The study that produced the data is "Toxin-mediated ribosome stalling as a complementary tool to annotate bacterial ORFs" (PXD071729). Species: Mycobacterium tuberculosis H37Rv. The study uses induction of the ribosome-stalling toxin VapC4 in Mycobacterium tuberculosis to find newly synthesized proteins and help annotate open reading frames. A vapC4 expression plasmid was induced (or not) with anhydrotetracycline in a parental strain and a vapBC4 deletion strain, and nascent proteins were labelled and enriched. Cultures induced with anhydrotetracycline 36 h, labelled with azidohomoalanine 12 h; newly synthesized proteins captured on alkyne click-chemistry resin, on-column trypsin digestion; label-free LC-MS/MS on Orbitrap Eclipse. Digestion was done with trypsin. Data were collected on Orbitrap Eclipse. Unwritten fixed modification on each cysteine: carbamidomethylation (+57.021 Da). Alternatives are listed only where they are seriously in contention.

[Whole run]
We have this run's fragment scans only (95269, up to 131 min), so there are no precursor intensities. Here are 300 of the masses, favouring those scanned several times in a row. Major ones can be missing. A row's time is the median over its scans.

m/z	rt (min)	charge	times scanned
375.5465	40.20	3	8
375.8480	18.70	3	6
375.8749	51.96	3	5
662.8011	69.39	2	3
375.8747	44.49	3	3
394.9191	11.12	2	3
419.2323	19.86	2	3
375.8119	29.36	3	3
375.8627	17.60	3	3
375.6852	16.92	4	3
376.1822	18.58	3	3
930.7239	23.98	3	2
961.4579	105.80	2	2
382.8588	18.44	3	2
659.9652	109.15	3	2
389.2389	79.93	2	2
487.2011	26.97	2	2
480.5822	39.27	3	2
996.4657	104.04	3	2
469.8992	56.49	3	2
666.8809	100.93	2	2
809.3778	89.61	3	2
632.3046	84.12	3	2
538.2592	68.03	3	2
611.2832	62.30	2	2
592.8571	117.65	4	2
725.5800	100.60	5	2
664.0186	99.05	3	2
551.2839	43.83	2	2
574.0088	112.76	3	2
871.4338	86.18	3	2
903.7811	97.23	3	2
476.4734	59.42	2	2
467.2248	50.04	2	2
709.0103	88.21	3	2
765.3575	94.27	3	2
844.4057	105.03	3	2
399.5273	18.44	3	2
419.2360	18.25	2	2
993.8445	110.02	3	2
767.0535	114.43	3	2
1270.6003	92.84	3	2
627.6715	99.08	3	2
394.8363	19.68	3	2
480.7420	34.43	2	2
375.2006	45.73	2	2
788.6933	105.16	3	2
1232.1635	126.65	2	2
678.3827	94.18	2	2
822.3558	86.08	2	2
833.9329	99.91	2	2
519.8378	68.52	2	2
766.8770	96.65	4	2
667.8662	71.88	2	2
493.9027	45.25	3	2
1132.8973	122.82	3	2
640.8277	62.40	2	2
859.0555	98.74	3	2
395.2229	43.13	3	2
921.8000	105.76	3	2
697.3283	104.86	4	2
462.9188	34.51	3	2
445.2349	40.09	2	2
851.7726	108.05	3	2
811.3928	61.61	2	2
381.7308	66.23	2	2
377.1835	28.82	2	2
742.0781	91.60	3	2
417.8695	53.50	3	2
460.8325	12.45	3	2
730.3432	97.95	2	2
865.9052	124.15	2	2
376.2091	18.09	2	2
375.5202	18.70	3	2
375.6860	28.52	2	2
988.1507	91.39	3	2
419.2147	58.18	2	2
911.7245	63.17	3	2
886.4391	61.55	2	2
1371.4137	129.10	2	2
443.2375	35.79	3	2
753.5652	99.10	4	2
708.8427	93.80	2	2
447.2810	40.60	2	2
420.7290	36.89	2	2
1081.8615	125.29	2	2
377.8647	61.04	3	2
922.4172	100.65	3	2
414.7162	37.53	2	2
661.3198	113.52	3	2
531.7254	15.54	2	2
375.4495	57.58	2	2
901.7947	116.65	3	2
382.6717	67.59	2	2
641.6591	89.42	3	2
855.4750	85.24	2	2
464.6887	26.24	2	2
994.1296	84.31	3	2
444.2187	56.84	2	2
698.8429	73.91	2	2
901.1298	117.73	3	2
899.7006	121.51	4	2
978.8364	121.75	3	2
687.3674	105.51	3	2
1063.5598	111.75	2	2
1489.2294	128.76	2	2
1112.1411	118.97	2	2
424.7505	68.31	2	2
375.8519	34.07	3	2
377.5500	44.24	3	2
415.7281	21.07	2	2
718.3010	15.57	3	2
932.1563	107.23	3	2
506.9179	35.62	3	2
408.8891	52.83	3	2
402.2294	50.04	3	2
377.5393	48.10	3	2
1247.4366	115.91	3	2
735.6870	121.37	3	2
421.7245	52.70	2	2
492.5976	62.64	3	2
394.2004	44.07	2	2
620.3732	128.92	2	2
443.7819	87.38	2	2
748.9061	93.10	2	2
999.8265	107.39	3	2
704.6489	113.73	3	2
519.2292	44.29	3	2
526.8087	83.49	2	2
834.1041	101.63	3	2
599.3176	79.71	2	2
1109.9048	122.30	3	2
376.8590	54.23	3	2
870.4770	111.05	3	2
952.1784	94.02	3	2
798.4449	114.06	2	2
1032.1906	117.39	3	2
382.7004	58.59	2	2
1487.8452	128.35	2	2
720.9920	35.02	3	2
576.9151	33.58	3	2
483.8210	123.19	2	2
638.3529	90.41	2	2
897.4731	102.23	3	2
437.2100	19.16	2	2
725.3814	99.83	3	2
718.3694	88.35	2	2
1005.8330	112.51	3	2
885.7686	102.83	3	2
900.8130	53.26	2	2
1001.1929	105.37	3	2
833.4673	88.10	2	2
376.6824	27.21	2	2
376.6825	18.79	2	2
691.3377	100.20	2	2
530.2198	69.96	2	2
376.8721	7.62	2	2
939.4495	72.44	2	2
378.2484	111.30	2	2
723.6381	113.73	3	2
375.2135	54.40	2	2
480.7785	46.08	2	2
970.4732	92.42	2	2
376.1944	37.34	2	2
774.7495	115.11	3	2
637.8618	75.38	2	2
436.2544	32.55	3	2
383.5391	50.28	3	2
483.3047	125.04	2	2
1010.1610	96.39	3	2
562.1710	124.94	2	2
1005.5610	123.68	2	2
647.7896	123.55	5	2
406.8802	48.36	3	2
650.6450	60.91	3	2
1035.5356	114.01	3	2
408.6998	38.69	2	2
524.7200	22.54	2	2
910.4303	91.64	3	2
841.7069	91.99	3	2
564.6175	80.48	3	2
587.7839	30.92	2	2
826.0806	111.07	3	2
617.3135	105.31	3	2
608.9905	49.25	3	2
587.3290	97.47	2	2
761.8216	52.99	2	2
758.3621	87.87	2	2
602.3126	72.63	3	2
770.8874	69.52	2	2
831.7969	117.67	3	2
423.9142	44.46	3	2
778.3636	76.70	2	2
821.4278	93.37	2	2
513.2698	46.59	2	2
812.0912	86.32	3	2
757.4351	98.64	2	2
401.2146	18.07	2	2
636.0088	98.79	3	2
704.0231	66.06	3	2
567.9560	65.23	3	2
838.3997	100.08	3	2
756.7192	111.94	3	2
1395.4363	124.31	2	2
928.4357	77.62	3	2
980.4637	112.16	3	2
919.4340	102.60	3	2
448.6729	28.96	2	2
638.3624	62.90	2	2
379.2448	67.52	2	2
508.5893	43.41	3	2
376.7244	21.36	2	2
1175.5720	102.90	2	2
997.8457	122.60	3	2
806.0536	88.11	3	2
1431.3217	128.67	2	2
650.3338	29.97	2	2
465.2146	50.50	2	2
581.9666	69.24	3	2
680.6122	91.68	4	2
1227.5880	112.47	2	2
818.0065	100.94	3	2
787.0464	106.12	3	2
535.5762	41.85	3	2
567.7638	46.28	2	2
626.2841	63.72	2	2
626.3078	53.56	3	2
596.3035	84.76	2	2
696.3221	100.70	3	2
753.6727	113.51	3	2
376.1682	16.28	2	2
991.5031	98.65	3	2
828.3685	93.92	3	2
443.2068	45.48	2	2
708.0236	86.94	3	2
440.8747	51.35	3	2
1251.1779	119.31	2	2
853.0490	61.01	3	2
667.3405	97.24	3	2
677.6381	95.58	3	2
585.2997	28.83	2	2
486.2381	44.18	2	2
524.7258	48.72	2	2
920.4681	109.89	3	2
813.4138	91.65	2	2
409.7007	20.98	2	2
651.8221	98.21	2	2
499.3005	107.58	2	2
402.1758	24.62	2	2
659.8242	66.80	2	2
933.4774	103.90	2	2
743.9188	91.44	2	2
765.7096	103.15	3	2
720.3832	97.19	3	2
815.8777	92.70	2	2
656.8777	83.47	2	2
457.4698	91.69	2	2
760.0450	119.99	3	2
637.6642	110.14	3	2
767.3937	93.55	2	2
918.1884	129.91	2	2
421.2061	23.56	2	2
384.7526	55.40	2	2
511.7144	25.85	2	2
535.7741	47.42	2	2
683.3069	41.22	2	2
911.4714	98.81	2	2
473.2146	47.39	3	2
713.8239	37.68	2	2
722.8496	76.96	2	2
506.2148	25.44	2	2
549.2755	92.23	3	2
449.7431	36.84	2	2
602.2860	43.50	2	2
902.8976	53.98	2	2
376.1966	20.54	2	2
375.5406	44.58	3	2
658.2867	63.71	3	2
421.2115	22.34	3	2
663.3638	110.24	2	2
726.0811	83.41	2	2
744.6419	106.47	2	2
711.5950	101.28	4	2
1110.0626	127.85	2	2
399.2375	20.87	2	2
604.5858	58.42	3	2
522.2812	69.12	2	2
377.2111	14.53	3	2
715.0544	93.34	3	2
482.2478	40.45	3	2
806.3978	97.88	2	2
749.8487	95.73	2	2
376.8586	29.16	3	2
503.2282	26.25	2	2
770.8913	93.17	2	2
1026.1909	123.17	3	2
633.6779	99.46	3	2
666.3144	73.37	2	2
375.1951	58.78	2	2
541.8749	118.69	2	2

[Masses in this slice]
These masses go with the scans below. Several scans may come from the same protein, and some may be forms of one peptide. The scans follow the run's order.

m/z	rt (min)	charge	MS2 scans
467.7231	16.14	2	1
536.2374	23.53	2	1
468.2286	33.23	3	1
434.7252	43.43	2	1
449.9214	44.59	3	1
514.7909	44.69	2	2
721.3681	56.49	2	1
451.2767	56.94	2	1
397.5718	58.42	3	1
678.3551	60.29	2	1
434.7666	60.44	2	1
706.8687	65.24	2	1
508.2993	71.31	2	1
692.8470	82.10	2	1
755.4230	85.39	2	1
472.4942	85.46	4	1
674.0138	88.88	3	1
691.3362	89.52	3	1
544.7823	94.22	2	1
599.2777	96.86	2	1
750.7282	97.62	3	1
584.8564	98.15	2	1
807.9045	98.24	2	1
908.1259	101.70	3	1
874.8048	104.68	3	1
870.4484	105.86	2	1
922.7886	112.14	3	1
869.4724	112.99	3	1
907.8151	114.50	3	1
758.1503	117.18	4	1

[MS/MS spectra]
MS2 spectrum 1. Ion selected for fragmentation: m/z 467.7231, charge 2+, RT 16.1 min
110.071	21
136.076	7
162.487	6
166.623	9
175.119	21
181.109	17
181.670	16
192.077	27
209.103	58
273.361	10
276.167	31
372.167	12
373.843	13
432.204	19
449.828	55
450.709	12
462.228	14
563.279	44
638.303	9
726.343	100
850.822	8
Peak annotations: y1 = 175.119, y2 = 276.167, y4 = 462.228, y5 = 563.279, y6 = 726.343, y7++ = 432.204, b2 = 209.103, b3 = 372.167, a2 = 181.109, imm(H) = 110.071, imm(Y) = 136.076
Candidate: AHYTGETR
Probability correct: 99%
Protein: Probable succinate dehydrogenase [membrane anchor subunit] (Succinic dehydrogenase) (Rv0249c, O53671)

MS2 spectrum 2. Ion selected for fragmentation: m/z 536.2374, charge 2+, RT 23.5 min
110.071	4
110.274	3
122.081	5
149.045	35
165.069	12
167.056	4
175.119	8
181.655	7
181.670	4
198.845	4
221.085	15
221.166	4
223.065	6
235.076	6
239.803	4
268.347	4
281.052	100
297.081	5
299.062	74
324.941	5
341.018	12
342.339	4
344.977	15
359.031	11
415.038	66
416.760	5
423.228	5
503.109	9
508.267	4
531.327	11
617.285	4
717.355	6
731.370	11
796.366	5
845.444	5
Peak annotations: no assignments
Candidate: no reliable match

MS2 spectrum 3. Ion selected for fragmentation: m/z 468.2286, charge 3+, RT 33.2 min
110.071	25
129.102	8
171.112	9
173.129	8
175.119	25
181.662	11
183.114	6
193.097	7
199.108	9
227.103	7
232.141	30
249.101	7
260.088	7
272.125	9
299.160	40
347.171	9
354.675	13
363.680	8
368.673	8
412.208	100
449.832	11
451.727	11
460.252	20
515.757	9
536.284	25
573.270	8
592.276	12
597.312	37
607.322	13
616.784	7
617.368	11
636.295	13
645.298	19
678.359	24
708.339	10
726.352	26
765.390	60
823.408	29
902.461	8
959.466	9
Peak annotations: y1 = 175.119, y4 = 536.284, y5 = 607.322, y6 = 678.359, y7 = 765.390, y8++ = 451.727, y9 = 959.466, y10++ = 515.757, y11++ = 573.270, y12++ = 616.784, y13++ = 645.298, b2 = 171.112, y13-H2O++ = 636.295, internal-GSD = 260.088, imm(H) = 110.071
Candidate: LGSDAGHSAAPTYR
Probability correct: 99%
Protein: Phthiocerol dimycocerosate exporter MmpL7 (mmpL7, P9WJU7)
Likely co-fragmented peptide: IPEHLDGR, 2+, precursor 468.75. Ions: y2 = 232.141, y4 = 460.252, y5 = 597.312, y6 = 726.352, y7 = 823.408

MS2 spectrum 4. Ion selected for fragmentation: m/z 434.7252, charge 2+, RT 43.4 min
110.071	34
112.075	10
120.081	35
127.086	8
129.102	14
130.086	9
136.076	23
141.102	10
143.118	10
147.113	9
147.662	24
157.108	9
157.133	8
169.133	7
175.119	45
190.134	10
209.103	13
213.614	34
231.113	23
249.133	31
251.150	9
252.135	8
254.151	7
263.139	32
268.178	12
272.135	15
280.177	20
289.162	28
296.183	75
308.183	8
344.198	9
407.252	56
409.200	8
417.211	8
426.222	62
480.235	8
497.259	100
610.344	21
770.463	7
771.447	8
Peak annotations: y1 = 175.119, y2 = 289.162, y3 = 426.222, y4 = 497.259, y4++ = 249.133, y5 = 610.344, y1-H2O = 157.108, y2-NH3 = 272.135, y4-NH3 = 480.235, a2 = 231.113, a3 = 344.198, internal-AH = 209.103, imm(H) = 110.071, imm(F) = 120.081
Candidate: (pyro)-QFIAHNR
Probability correct: 99%
Protein: Acyl-CoA synthetase (A4S10_01764, A0A0E8WRY8)

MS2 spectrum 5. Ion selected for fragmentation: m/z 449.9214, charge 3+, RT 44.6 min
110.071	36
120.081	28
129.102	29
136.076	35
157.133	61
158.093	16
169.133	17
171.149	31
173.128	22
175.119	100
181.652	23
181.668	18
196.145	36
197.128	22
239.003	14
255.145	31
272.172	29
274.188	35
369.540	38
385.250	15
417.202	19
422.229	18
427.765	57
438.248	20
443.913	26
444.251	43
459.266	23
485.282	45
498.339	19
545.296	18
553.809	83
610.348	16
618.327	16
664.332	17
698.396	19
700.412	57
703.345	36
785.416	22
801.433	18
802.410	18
Peak annotations: y1 = 175.119, y2 = 272.172, y3 = 385.250, y4 = 498.339, y7++ = 427.765, y8++ = 485.282, y9++ = 553.809, y9+++ = 369.540, y10++ = 610.348, y1-NH3 = 158.093, y2-NH3 = 255.145, y9-NH3++ = 545.296, b7-NH3++ = 417.202, p-H2O+++ = 443.913, p-NH3+++ = 444.251, imm(H) = 110.071
Candidate: QLHDREALLPR
Probability correct: 99%
Protein: Acyl-CoA synthetase (A4S10_01764, A0A0E8WRY8)

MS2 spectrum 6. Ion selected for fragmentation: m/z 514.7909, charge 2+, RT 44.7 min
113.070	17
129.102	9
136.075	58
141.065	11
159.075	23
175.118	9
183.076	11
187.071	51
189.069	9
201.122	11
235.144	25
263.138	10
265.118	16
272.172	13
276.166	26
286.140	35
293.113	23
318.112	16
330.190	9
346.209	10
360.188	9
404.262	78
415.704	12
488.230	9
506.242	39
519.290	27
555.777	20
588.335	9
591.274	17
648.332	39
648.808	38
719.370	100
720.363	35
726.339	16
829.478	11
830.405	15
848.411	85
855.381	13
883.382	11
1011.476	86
Peak annotations: y4 = 346.209, y6 = 588.335, y8 = 829.478, y1-H2O = 129.102, b2-NH3 = 183.076
Candidate: AQQLEIAAGK
Probability correct: 90%
Protein: Phthiocerol dimycocerosate exporter MmpL7 (mmpL7, P9WJU7)
Likely co-fragmented peptide: GGMGEVYEAEDTRK, 3+, precursor 514.57. Ions: y3 = 404.262, y4 = 519.290, y5 = 648.332, y6 = 719.370, y7 = 848.411, y8 = 1011.476

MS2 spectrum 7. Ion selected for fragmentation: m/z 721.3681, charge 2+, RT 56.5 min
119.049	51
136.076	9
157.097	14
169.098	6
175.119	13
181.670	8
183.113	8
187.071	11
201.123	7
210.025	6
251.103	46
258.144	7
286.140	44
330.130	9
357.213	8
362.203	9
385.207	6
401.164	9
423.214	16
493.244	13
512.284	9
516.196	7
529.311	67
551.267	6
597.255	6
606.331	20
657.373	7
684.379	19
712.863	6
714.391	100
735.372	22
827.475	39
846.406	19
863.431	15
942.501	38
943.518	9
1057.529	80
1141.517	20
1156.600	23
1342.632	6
Peak annotations: y1 = 175.119, y5 = 529.311, y6 = 657.373, y7 = 714.391, y8 = 827.475, y9 = 942.501, y10 = 1057.529, y11 = 1156.600, b2 = 157.097, b3 = 286.140, b4 = 385.207, y5-NH3 = 512.284, b6-H2O = 597.255, a3 = 258.144, a4 = 357.213, p-NH3++ = 712.863, internal-PA = 169.098, internal-GE = 187.071, internal-VDD = 330.130, internal-GEVD = 401.164
Candidate: VGEVDDIGQPASVR
Probability correct: 99%
Protein: Acyl-CoA synthetase (A4S10_01764, A0A0E8WRY8)

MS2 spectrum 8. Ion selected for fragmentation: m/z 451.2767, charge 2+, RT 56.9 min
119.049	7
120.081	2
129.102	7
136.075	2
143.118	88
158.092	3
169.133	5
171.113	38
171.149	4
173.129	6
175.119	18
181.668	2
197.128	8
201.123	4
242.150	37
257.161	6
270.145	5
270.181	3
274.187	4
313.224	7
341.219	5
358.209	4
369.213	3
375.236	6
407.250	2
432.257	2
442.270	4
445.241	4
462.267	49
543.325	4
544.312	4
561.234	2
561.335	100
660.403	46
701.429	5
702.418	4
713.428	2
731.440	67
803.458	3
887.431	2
Peak annotations: y1 = 175.119, y2 = 274.187, y3 = 375.236, y4 = 462.267, y5 = 561.335, y6 = 660.403, y7 = 731.440, b2 = 171.113, b3 = 242.150, b4 = 341.219, y1-NH3 = 158.092, y2-NH3 = 257.161, y3-NH3 = 358.209, y4-NH3 = 445.241, y5-H2O = 543.325, y5-NH3 = 544.312, y7-H2O = 713.428, a2 = 143.118, a4 = 313.224, p-H2O++ = 442.270, internal-TV-CO = 173.129, internal-TV = 201.123, internal-AVV = 270.181
Candidate: GLAVVSTVR
Probability correct: 99%
Protein: Conserved protein (Rv1875, O07754)

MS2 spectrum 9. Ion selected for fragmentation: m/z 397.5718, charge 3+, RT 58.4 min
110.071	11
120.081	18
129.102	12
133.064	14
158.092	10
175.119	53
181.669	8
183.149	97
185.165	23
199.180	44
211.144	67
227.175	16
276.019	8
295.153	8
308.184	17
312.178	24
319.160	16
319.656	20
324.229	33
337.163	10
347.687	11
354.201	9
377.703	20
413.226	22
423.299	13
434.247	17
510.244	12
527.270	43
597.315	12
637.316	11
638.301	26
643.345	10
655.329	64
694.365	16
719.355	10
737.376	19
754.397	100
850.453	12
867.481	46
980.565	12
Peak annotations: y1 = 175.119, y2 = 312.178, y3 = 413.226, y4 = 527.270, y5 = 655.329, y6 = 754.397, y6++ = 377.703, y7 = 867.481, y7++ = 434.247, y8 = 980.565, b2 = 211.144, b3 = 324.229, y1-NH3 = 158.092, y2-NH3 = 295.153, y4-NH3 = 510.244, y5-H2O = 637.316, y5-NH3 = 638.301, y5-H2O++ = 319.160, y5-NH3++ = 319.656, y6-NH3 = 737.376, y7-NH3 = 850.453, a2 = 183.149, internal-LI-CO = 199.180, internal-LI = 227.175, internal-PLIV = 423.299, imm(H) = 110.071
Candidate: LPLIVQNTHR
Probability correct: 99%
Protein: Probable succinate dehydrogenase [membrane anchor subunit] (Succinic dehydrogenase) (Rv0249c, O53671)

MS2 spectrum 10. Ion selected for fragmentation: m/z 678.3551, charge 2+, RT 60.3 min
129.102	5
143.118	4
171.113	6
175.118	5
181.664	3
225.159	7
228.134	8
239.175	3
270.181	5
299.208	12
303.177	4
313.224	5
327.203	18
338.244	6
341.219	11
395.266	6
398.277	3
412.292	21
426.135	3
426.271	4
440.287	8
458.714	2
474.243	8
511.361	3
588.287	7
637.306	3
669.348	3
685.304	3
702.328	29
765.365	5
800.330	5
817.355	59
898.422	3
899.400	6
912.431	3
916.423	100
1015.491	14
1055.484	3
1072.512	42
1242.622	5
Peak annotations: y1 = 175.118, y3 = 303.177, y5 = 474.243, y6 = 588.287, y7 = 702.328, y8 = 817.355, y9 = 916.423, y9++ = 458.714, y10 = 1015.491, y11 = 1072.512, y13 = 1242.622, b2 = 171.113, b4 = 341.219, b5 = 440.287, y7-NH3 = 685.304, y8-NH3 = 800.330, y9-NH3 = 899.400, y11-NH3 = 1055.484, a2 = 143.118, a4 = 313.224, a5 = 412.292, p-H2O++ = 669.348, internal-GLG = 228.134, internal-LGV = 270.181, internal-GLGV = 327.203
Candidate: LGLGVVDNNGNGAR
Probability correct: 99%
Protein: Serine protease, putative (MT0133, L7N4F0)

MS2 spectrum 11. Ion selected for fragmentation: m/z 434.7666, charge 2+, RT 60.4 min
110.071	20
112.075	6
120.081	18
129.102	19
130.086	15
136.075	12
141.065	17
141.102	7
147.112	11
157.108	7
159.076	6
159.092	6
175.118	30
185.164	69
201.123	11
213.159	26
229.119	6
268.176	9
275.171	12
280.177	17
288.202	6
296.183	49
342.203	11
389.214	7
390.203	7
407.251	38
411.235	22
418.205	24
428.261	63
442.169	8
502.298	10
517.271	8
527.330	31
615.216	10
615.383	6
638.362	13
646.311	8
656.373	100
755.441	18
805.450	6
Peak annotations: y1 = 175.118, y4 = 428.261, y5 = 527.330, y6 = 656.373, y7 = 755.441, b2 = 213.159, b3 = 342.203, y1-H2O = 157.108, y4-NH3 = 411.235, y6-H2O = 638.362, a2 = 185.164, internal-VE-CO = 201.123, internal-VE = 229.119
Candidate: LVEVPGVR
Probability correct: 99%
Protein: Phthiocerol dimycocerosate exporter MmpL7 (mmpL7, P9WJU7)

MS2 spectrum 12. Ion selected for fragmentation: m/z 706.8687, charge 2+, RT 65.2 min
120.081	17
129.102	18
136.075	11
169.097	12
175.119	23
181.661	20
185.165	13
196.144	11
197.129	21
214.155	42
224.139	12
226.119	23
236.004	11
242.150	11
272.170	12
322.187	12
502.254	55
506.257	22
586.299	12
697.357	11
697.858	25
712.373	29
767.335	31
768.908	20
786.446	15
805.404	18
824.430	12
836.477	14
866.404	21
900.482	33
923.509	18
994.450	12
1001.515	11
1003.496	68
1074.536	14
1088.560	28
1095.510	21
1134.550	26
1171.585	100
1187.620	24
Peak annotations: y1 = 175.119, y8 = 805.404, y10 = 1003.496, y10++ = 502.254, y11 = 1074.536, y12 = 1171.585, y12++ = 586.299, b2 = 242.150, b2-H2O = 224.139, a2 = 214.155, p-H2O++ = 697.858, internal-PA = 169.097
Candidate: QLPAPTTGAGWTGR
Probability correct: 90%
Protein: Phthiocerol dimycocerosate exporter MmpL7 (mmpL7, P9WJU7)

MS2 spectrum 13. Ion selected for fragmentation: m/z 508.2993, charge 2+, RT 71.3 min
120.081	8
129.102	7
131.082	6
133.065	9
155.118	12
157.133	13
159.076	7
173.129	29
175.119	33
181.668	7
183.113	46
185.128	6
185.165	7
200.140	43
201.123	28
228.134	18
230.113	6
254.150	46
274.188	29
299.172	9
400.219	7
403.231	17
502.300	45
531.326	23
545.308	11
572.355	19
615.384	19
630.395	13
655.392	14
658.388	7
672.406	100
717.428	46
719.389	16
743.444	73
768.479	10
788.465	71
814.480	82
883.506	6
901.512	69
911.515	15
Peak annotations: y1 = 175.119, y2 = 274.188, y5 = 531.326, y6 = 630.395, y7 = 717.428, y8 = 788.465, b2 = 228.134, b3 = 299.172, a2 = 200.140
Candidate: NLASVGSLVR
Probability correct: 98%
Protein: Transcriptional regulator (ERS007703_01726, A0A0T5YAD8)
Likely co-fragmented peptide: LSAAGLVEVR, 2+, precursor 507.80. Ions: b2 = 201.123, b5 = 400.219, y3 = 403.231, y4 = 502.300, y5 = 615.384, y6 = 672.406, y7 = 743.444, y8 = 814.480, y9 = 901.512

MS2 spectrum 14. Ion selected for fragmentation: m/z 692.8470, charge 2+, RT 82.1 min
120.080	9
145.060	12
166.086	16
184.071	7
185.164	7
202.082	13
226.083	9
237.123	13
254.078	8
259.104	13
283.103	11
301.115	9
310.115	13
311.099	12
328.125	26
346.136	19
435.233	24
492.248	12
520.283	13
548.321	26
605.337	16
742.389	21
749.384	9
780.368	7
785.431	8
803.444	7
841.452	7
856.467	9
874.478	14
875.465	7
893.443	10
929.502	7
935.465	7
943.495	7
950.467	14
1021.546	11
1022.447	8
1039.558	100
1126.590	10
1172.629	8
Peak annotations: y1 = 166.086, y2 = 237.123, y5 = 492.248, y6 = 605.337, y7 = 742.389, y8 = 841.452, y10 = 1039.558, y10++ = 520.283, y11 = 1126.590, b2 = 145.060, b3 = 202.082, b4 = 259.104, b5 = 346.136, b9 = 780.368, b10 = 893.443, b11 = 950.467, y10-H2O = 1021.546, b3-H2O = 184.071, b5-H2O = 328.125, internal-PTVH = 435.233, internal-PTVHI = 548.321, imm(F) = 120.080
Candidate: SGGGSPTVHIGPTAF
Probability correct: 99%
Protein: Serine protease, putative (MT0133, L7N4F0)

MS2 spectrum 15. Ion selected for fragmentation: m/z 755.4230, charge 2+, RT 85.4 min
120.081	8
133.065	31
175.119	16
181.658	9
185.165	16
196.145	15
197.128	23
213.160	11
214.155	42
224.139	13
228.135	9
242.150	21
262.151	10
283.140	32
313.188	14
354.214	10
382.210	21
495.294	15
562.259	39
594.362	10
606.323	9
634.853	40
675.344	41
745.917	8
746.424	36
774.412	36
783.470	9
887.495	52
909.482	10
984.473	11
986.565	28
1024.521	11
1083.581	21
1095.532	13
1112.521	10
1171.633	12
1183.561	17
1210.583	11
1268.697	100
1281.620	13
Peak annotations: y1 = 175.119, y2 = 262.151, y6 = 562.259, y7 = 675.344, y8 = 774.412, y9 = 887.495, y10 = 986.565, y13 = 1268.697, y13++ = 634.853, b2 = 242.150, b2-H2O = 224.139, b6-NH3 = 606.323, a2 = 214.155, p-H2O++ = 746.424, internal-VL-CO = 185.165, internal-VL = 213.160, internal-QV = 228.135, internal-PGQ = 283.140, internal-PGQV = 382.210, internal-PGQVL = 495.294, internal-PGQVLV = 594.362
Candidate: QLPGQVLVLGGGESR
Probability correct: 99%
Protein: Acyl-CoA synthetase (A4S10_01764, A0A0E8WRY8)

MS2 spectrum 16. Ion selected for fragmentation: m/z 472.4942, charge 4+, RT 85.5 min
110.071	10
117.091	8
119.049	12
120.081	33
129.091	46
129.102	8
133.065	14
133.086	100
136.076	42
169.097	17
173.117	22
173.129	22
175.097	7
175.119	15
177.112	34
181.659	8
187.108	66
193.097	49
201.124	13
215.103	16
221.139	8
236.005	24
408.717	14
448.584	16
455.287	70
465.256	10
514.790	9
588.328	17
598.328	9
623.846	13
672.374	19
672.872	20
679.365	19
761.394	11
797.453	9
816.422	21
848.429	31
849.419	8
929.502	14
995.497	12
Peak annotations: y1 = 175.119, y6 = 679.365, y7 = 816.422, y7++ = 408.717, y8 = 929.502, y8++ = 465.256, y9++ = 514.790, y10++ = 588.328, y11++ = 623.846, y12++ = 672.374, y12+++ = 448.584, b2 = 215.103, a2 = 187.108, imm(H) = 110.071, imm(F) = 120.081, y12++ isotope = 672.872
Candidate: DVVDDPAFVLHGNHPVR
Probability correct: 99%
Protein: Acyl-CoA synthetase (A4S10_01764, A0A0E8WRY8)

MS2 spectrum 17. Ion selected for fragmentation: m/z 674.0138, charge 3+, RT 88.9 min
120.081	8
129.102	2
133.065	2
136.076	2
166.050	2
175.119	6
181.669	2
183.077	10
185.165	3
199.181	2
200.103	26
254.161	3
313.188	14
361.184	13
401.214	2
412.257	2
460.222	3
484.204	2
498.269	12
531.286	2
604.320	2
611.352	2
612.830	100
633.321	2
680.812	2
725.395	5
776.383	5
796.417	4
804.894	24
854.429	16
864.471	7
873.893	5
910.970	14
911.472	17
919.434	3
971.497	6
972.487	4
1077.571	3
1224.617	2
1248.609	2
Peak annotations: y1 = 175.119, y3 = 361.184, y8 = 971.497, y10++ = 612.830, y13++ = 776.383, y14++ = 804.894, y15++ = 854.429, y16++ = 910.970, b2 = 200.103, b3 = 313.188, b4 = 412.257, y10-NH3++ = 604.320, b2-NH3 = 183.077, internal-PR = 254.161, y16++ isotope = 911.472
Candidate: AQLVGPDDPRPWLVDGER
Probability correct: 90%
Protein: Conserved protein (Rv1875, O07754)

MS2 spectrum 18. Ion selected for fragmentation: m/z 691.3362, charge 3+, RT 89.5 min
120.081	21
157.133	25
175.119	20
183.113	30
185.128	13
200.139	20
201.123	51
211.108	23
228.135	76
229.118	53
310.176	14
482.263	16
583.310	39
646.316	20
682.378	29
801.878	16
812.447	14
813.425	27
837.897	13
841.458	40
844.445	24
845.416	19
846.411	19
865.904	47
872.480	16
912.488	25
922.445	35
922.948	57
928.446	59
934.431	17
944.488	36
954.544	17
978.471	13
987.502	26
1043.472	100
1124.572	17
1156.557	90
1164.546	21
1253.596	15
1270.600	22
Peak annotations: y1 = 175.119, y5 = 646.316, y7 = 872.480, y8 = 987.502, y9 = 1124.572, y13++ = 801.878, y15++ = 865.904, y16++ = 922.445, b2 = 229.118, b2-H2O = 211.108, a2 = 201.123, y16++ isotope = 922.948
Candidate: VELGAYDAEHDLILENDR
Probability correct: 99%
Protein: Acyl-CoA synthetase (A4S10_01764, A0A0E8WRY8)

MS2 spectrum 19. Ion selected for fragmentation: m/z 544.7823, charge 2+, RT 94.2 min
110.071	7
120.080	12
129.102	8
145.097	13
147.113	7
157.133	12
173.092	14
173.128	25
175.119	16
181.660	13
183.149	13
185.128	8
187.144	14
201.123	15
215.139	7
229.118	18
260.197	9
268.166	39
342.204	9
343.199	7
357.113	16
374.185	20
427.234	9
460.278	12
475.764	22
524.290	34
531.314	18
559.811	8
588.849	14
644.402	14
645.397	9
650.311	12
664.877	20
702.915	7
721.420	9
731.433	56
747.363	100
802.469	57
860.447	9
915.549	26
Peak annotations: y1 = 175.119, y5 = 650.311, y6 = 747.363, y6++ = 374.185, y7 = 860.447, b2 = 229.118, b3 = 342.204, a2 = 201.123
Candidate: LDIPSWMAR
Probability correct: 99%
Protein: Acyl-CoA synthetase (A4S10_01764, A0A0E8WRY8)
Likely co-fragmented peptide: ATLASLAAELK, 2+, precursor 544.32. Ions: y1 = 147.113, b2 = 173.092, y2 = 260.197, y4 = 460.278, y5 = 531.314, y6 = 644.402, y7 = 731.433, y8 = 802.469, y9 = 915.549

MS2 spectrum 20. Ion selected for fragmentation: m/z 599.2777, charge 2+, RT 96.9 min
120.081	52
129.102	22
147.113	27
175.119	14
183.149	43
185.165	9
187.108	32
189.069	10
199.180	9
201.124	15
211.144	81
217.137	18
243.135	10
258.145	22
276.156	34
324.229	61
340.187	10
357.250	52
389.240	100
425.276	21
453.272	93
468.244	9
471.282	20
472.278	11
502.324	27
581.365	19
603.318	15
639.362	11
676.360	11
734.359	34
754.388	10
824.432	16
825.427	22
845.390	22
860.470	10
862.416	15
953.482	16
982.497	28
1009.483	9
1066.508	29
Peak annotations: y1 = 147.113, y3 = 357.250, y4 = 472.278, y5 = 603.318, y6 = 734.359, y7 = 862.416, y8 = 1009.483, y9 = 1066.508, b2 = 189.069, y1-H2O = 129.102, y7-NH3 = 845.390, imm(F) = 120.081
Candidate: MGFQMMDPLK
Probability correct: 99%
Protein: Acyl-CoA synthetase (A4S10_01764, A0A0E8WRY8)
Likely co-fragmented peptide: MLQADGIFFR, 2+, precursor 599.31. Ions: y1 = 175.119, y5 = 639.362, y6 = 754.388, y7 = 825.427, y8 = 953.482

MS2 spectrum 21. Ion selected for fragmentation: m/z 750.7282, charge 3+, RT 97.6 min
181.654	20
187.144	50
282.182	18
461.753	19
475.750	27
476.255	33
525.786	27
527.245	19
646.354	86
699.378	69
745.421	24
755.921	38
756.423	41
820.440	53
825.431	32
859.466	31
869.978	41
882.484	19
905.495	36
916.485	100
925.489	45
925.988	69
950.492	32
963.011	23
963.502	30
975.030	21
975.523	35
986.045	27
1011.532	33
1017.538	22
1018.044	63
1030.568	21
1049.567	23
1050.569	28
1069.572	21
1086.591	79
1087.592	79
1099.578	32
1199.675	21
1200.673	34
Peak annotations: y12++ = 699.378, y13++ = 755.921, y14++ = 820.440, y15++ = 869.978, y16++ = 905.495, y17++ = 963.011, y18++ = 1011.532, b9 = 950.492, internal-LPA = 282.182, y13++ isotope = 756.423
Candidate: IDPDAVELPAWYRPNPGLAR
Probability correct: 90%
Protein: Acyl-CoA synthetase (A4S10_01764, A0A0E8WRY8)
Likely co-fragmented peptide: PGDEKPVGVAVLGLGNVGSEVVR, 3+, precursor 750.08. Ions: b5 = 527.245, y6 = 646.354, y7 = 745.421, y8 = 859.466, y9 = 916.485, b11 = 1049.567, y11 = 1086.591, y12 = 1199.675

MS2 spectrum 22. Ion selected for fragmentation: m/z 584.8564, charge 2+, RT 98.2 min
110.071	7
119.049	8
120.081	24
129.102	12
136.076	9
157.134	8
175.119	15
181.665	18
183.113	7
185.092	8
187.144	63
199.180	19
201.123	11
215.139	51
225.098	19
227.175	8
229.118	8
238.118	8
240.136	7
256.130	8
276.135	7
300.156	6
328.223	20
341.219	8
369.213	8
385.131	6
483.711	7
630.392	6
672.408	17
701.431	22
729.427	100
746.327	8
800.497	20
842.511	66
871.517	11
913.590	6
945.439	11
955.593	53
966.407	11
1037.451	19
Peak annotations: y1 = 175.119, y6 = 630.392, y7 = 701.431, y8 = 800.497, y9 = 913.590, b2 = 185.092, b3 = 256.130, b4 = 369.213, b3-H2O = 238.118, a4 = 341.219
Candidate: PSALVAIAALSR
Probability correct: 90%
Protein: Acyl-CoA synthetase (A4S10_01764, A0A0E8WRY8)

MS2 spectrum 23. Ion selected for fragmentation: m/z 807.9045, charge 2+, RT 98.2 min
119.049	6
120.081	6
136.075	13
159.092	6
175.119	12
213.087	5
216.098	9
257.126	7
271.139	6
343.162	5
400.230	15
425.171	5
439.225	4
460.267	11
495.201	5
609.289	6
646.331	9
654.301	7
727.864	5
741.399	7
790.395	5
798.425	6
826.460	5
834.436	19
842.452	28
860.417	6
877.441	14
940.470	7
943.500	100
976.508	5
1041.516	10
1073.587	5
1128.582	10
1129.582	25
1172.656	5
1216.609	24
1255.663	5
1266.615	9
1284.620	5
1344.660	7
Peak annotations: y1 = 175.119, y3 = 460.267, y5 = 646.331, y8 = 943.500, y9 = 1129.582, y10 = 1216.609, y11 = 1344.660, b3 = 271.139, y12-H2O++ = 727.864, b6-H2O = 654.301, internal-QS = 216.098, internal-QQ = 257.126, imm(W) = 159.092
Candidate: AAQQSWPTVADWVR
Probability correct: 99%
Protein: Acyl-CoA synthetase (A4S10_01764, A0A0E8WRY8)

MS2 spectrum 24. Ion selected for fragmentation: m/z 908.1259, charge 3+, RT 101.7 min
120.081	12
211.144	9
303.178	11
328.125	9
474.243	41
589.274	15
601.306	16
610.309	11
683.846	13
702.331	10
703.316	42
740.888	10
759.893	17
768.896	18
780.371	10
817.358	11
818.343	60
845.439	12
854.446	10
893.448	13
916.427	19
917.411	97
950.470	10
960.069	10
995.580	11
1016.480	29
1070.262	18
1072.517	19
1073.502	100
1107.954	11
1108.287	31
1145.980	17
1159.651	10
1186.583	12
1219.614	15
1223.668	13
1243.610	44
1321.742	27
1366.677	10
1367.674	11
Compared with scan 14, this peptide measures about 1337.68 Da heavier. Shared peaks include scan 14's b9, b10 and b11.
Peak annotations: y3 = 303.178, y5 = 474.243, y6 = 589.274, y7 = 703.316, y8 = 818.343, y9 = 917.411, y10 = 1016.480, y11 = 1073.502, y12 = 1186.583, y13 = 1243.610, b9 = 780.371, b10 = 893.448, b11 = 950.470, b14 = 1219.614, b14++ = 610.309, b15 = 1366.677, b15++ = 683.846, b17++ = 768.896, b5-H2O = 328.125, b14-H2O++ = 601.306, b17-H2O++ = 759.893, imm(F) = 120.081, b15 isotope = 1367.674
Candidate: SGGGSPTVHIGPTAFLGLGVVDNN(deam)GNGAR
Probability correct: 95%
Protein: Serine protease, putative (MT0133, L7N4F0)

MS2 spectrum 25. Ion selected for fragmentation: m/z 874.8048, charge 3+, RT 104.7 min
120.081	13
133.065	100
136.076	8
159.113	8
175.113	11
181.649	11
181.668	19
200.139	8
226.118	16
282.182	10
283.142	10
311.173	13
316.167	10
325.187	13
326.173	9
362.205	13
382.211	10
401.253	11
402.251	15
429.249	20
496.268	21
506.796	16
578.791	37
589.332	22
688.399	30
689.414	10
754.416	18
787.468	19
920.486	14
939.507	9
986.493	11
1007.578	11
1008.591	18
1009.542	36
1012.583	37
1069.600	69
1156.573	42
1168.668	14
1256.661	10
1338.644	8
Peak annotations: y3 = 362.205, y5 = 589.332, y6 = 688.399, y7 = 787.468, y9 = 1012.583, y9++ = 506.796, y10 = 1069.600, y11 = 1168.668, b3 = 316.167, b4 = 429.249, b7 = 754.416, b10 = 1009.542, b11 = 1156.573, b9-H2O = 920.486, a4 = 401.253, internal-PQ = 226.118, internal-PAL = 282.182, internal-GPQ = 283.142, internal-PQV = 325.187, internal-PLD = 326.173, internal-QVGP = 382.211, imm(F) = 120.081
Candidate: FPALPLDPSAM(ox)VAQVGPQVVNINTK
Probability correct: 99%
Protein: Serine protease, putative (MT0133, L7N4F0)

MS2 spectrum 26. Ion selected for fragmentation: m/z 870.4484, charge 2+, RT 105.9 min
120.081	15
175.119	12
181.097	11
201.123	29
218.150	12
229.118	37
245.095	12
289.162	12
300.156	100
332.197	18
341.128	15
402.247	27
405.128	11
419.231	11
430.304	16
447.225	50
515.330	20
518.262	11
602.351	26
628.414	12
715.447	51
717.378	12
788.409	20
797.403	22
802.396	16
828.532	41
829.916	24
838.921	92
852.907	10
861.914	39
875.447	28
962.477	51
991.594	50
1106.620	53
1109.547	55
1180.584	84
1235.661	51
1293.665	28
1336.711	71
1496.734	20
Peak annotations: y2 = 218.150, y4 = 430.304, y6 = 602.351, y7 = 717.378, y8 = 788.409, y9 = 875.447, y10 = 962.477, y11 = 1109.547, y12 = 1180.584, y13 = 1293.665, b2 = 229.118, b3 = 300.156, b4 = 447.225, a2 = 201.123, a4 = 419.231, internal-LAF = 332.197, imm(F) = 120.081
Candidate: DLAFIAFSSADGDLVAK
Probability correct: 99%
Protein: Acyl-CoA synthetase (A4S10_01764, A0A0E8WRY8)
Likely co-fragmented peptide: M(ox)PCTEDYLSLILNR, 2+, precursor 870.92. Ions: y1 = 175.119, b2 = 245.095, y2 = 289.162, y3 = 402.247, b3 = 405.128, y4 = 515.330, y5 = 628.414, y6 = 715.447, y7 = 828.532, y8 = 991.594, y9 = 1106.620, y10 = 1235.661, y11 = 1336.711, y12 = 1496.734

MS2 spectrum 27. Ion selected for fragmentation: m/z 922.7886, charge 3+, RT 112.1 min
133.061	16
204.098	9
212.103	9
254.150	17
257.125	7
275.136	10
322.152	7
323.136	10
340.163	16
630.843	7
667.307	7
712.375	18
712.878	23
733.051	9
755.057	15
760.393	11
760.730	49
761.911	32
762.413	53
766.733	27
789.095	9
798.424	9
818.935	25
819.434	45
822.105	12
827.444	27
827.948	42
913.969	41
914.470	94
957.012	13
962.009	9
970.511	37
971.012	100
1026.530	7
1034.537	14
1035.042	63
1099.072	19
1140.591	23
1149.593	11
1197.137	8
Peak annotations: no assignments
Candidate: not identified

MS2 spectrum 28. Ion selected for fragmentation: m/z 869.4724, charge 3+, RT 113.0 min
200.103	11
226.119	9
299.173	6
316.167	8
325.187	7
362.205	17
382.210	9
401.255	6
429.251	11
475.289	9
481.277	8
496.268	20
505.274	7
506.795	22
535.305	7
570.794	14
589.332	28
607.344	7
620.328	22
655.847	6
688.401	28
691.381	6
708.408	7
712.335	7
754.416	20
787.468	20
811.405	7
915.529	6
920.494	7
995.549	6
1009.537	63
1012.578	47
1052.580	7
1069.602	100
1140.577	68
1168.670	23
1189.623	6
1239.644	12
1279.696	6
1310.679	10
Compared with scan 25, this peptide measures about 16.00 Da lighter. The peaks in common include that scan's y3, y5, y6, y7, y9, y9++, y10 and y11. Shifted by that mass: that scan's b11 to 1140.577.
Peak annotations: y3 = 362.205, y4 = 475.289, y5 = 589.332, y6 = 688.401, y7 = 787.468, y8 = 915.529, y9 = 1012.578, y9++ = 506.795, y10 = 1069.602, y10++ = 535.305, y11 = 1168.670, b3 = 316.167, b4 = 429.251, b7 = 754.416, b10 = 1009.537, b11 = 1140.577, b12 = 1239.644, b13 = 1310.679, y9-NH3 = 995.549, y10-NH3 = 1052.580, y12-NH3 = 1279.696, b9-H2O = 920.494, a4 = 401.255, internal-AQ = 200.103, internal-PQ = 226.119, internal-VAQ = 299.173, internal-PQV = 325.187, internal-QVGP = 382.210, internal-PALPLD = 607.344
Candidate: FPALPLDPSAMVAQVGPQVVNINTK
Probability correct: 98%
Protein: Serine protease, putative (MT0133, L7N4F0)

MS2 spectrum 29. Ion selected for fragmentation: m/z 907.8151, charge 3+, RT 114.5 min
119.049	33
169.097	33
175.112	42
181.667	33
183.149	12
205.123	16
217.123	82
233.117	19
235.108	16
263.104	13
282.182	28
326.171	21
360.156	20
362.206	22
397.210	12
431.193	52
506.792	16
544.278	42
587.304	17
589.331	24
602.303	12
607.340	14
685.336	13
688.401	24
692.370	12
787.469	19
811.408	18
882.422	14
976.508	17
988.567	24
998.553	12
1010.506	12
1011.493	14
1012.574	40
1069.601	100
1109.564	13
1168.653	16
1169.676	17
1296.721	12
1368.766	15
Relative to scan 28, the neutral mass is about 115.03 Da heavier. Shared peaks include scan 28's y3, y5, y6, y7, y9, y9++ and y10. Moved by the same mass: scan 28's b3 to 431.193 (b4 here), b4 to 544.278 (b5 here).
Peak annotations: y3 = 362.206, y5 = 589.331, y6 = 688.401, y7 = 787.469, y9 = 1012.574, y9++ = 506.792, y10 = 1069.601, y12 = 1296.721, b2 = 263.104, b3 = 360.156, b4 = 431.193, b5 = 544.278, a2 = 235.108, internal-PA = 169.097, internal-PAL = 282.182, internal-PLD = 326.171
Candidate: DFPALPLDPSAMVAQVGPQVVNINTK
Probability correct: 90%
Protein: Serine protease, putative (MT0133, L7N4F0)

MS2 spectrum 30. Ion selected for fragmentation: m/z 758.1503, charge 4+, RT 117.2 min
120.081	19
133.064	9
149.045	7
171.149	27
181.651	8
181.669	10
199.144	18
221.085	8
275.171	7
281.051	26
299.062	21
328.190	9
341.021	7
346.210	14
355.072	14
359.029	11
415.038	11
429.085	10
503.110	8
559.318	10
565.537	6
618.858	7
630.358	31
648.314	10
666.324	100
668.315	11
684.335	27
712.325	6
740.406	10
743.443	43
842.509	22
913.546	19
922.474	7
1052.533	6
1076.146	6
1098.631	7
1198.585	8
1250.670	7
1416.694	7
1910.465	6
Peak annotations: y3 = 275.171, y4 = 346.210, y6 = 559.318, y7 = 630.358, y8 = 743.443, y9 = 842.509, y10 = 913.546, y12 = 1098.631, b2 = 199.144, b3 = 328.190, b9 = 922.474, a2 = 171.149, imm(F) = 120.081
Candidate: VVEAFAPAHVVEFFATTDGQAVLANVAGAK
Probability correct: 90%
Protein: Acyl-CoA synthetase (A4S10_01764, A0A0E8WRY8)

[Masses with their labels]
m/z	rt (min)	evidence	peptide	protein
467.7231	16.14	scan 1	AHYTGETR	Probable succinate dehydrogenase [membrane anchor subunit] (Succinic dehydrogenase) (O53671)
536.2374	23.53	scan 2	not assigned	-
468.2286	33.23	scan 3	LGSDAGHSAAPTYR	mmpL7
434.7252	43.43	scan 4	(pyro)-QFIAHNR	Acyl-CoA synthetase (A0A0E8WRY8)
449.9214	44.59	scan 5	QLHDREALLPR	Acyl-CoA synthetase (A0A0E8WRY8)
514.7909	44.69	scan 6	AQQLEIAAGK	mmpL7
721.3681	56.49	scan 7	VGEVDDIGQPASVR	Acyl-CoA synthetase (A0A0E8WRY8)
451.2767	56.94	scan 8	GLAVVSTVR	Conserved protein (O07754)
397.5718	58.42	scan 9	LPLIVQNTHR	Probable succinate dehydrogenase [membrane anchor subunit] (Succinic dehydrogenase) (O53671)
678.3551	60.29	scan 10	LGLGVVDNNGNGAR	Serine protease, putative (L7N4F0)
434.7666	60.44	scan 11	LVEVPGVR	mmpL7
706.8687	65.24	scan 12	QLPAPTTGAGWTGR	mmpL7
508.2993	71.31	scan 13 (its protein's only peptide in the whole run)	NLASVGSLVR	Transcriptional regulator (A0A0T5YAD8) (rests on one peptide)
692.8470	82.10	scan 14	SGGGSPTVHIGPTAF	Serine protease, putative (L7N4F0)
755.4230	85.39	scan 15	QLPGQVLVLGGGESR	Acyl-CoA synthetase (A0A0E8WRY8)
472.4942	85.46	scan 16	DVVDDPAFVLHGNHPVR	Acyl-CoA synthetase (A0A0E8WRY8)
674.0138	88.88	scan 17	AQLVGPDDPRPWLVDGER	Conserved protein (O07754)
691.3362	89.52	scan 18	VELGAYDAEHDLILENDR	Acyl-CoA synthetase (A0A0E8WRY8)
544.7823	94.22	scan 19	LDIPSWMAR	Acyl-CoA synthetase (A0A0E8WRY8)
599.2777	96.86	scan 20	MGFQMMDPLK	Acyl-CoA synthetase (A0A0E8WRY8)
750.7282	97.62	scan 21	IDPDAVELPAWYRPNPGLAR	Acyl-CoA synthetase (A0A0E8WRY8)
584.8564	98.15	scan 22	PSALVAIAALSR	Acyl-CoA synthetase (A0A0E8WRY8)
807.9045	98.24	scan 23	AAQQSWPTVADWVR	Acyl-CoA synthetase (A0A0E8WRY8)
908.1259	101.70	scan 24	SGGGSPTVHIGPTAFLGLGVVDNN(deam)GNGAR	Serine protease, putative (L7N4F0)
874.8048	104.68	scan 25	FPALPLDPSAM(ox)VAQVGPQVVNINTK	Serine protease, putative (L7N4F0)
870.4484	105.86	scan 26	DLAFIAFSSADGDLVAK	Acyl-CoA synthetase (A0A0E8WRY8)
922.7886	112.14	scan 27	not assigned	-
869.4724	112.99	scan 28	FPALPLDPSAMVAQVGPQVVNINTK	Serine protease, putative (L7N4F0)
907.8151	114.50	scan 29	DFPALPLDPSAMVAQVGPQVVNINTK	Serine protease, putative (L7N4F0)
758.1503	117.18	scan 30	VVEAFAPAHVVEFFATTDGQAVLANVAGAK	Acyl-CoA synthetase (A0A0E8WRY8)

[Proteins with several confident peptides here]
- Scans 1 and 9: 2 peptides of Probable succinate dehydrogenase [membrane anchor subunit] (Succinic dehydrogenase) (Rv0249c, O53671). These scans cover residues 139-156 of its 273 residues.
- Scans 3, 6, 11 and 12: 4 peptides of Phthiocerol dimycocerosate exporter MmpL7 (mmpL7, P9WJU7). These scans cover residues 295-308, 369-382, 459-466 and 724-733 of its 920 residues.
- Scans 4, 5, 7, 15, 16, 18, 19, 20, 21, 22, 23, 26 and 30: 13 peptides of Acyl-CoA synthetase (A4S10_01764, A0A0E8WRY8). These scans cover residues 207-225, 236-246, 272-278, 304-317, 346-359, 508-519, 557-571, 591-627, 711-727, 742-771 and 785-802 of its 998 residues.
- Scans 8 and 17: 2 peptides of Conserved protein (Rv1875, O07754). These scans cover residues 16-24 and 85-102 of its 147 residues.
- Scans 10, 14, 24, 25, 28 and 29: 5 peptides of Serine protease, putative (MT0133, L7N4F0). These scans cover residues 44-69 and 255-283 of its 355 residues.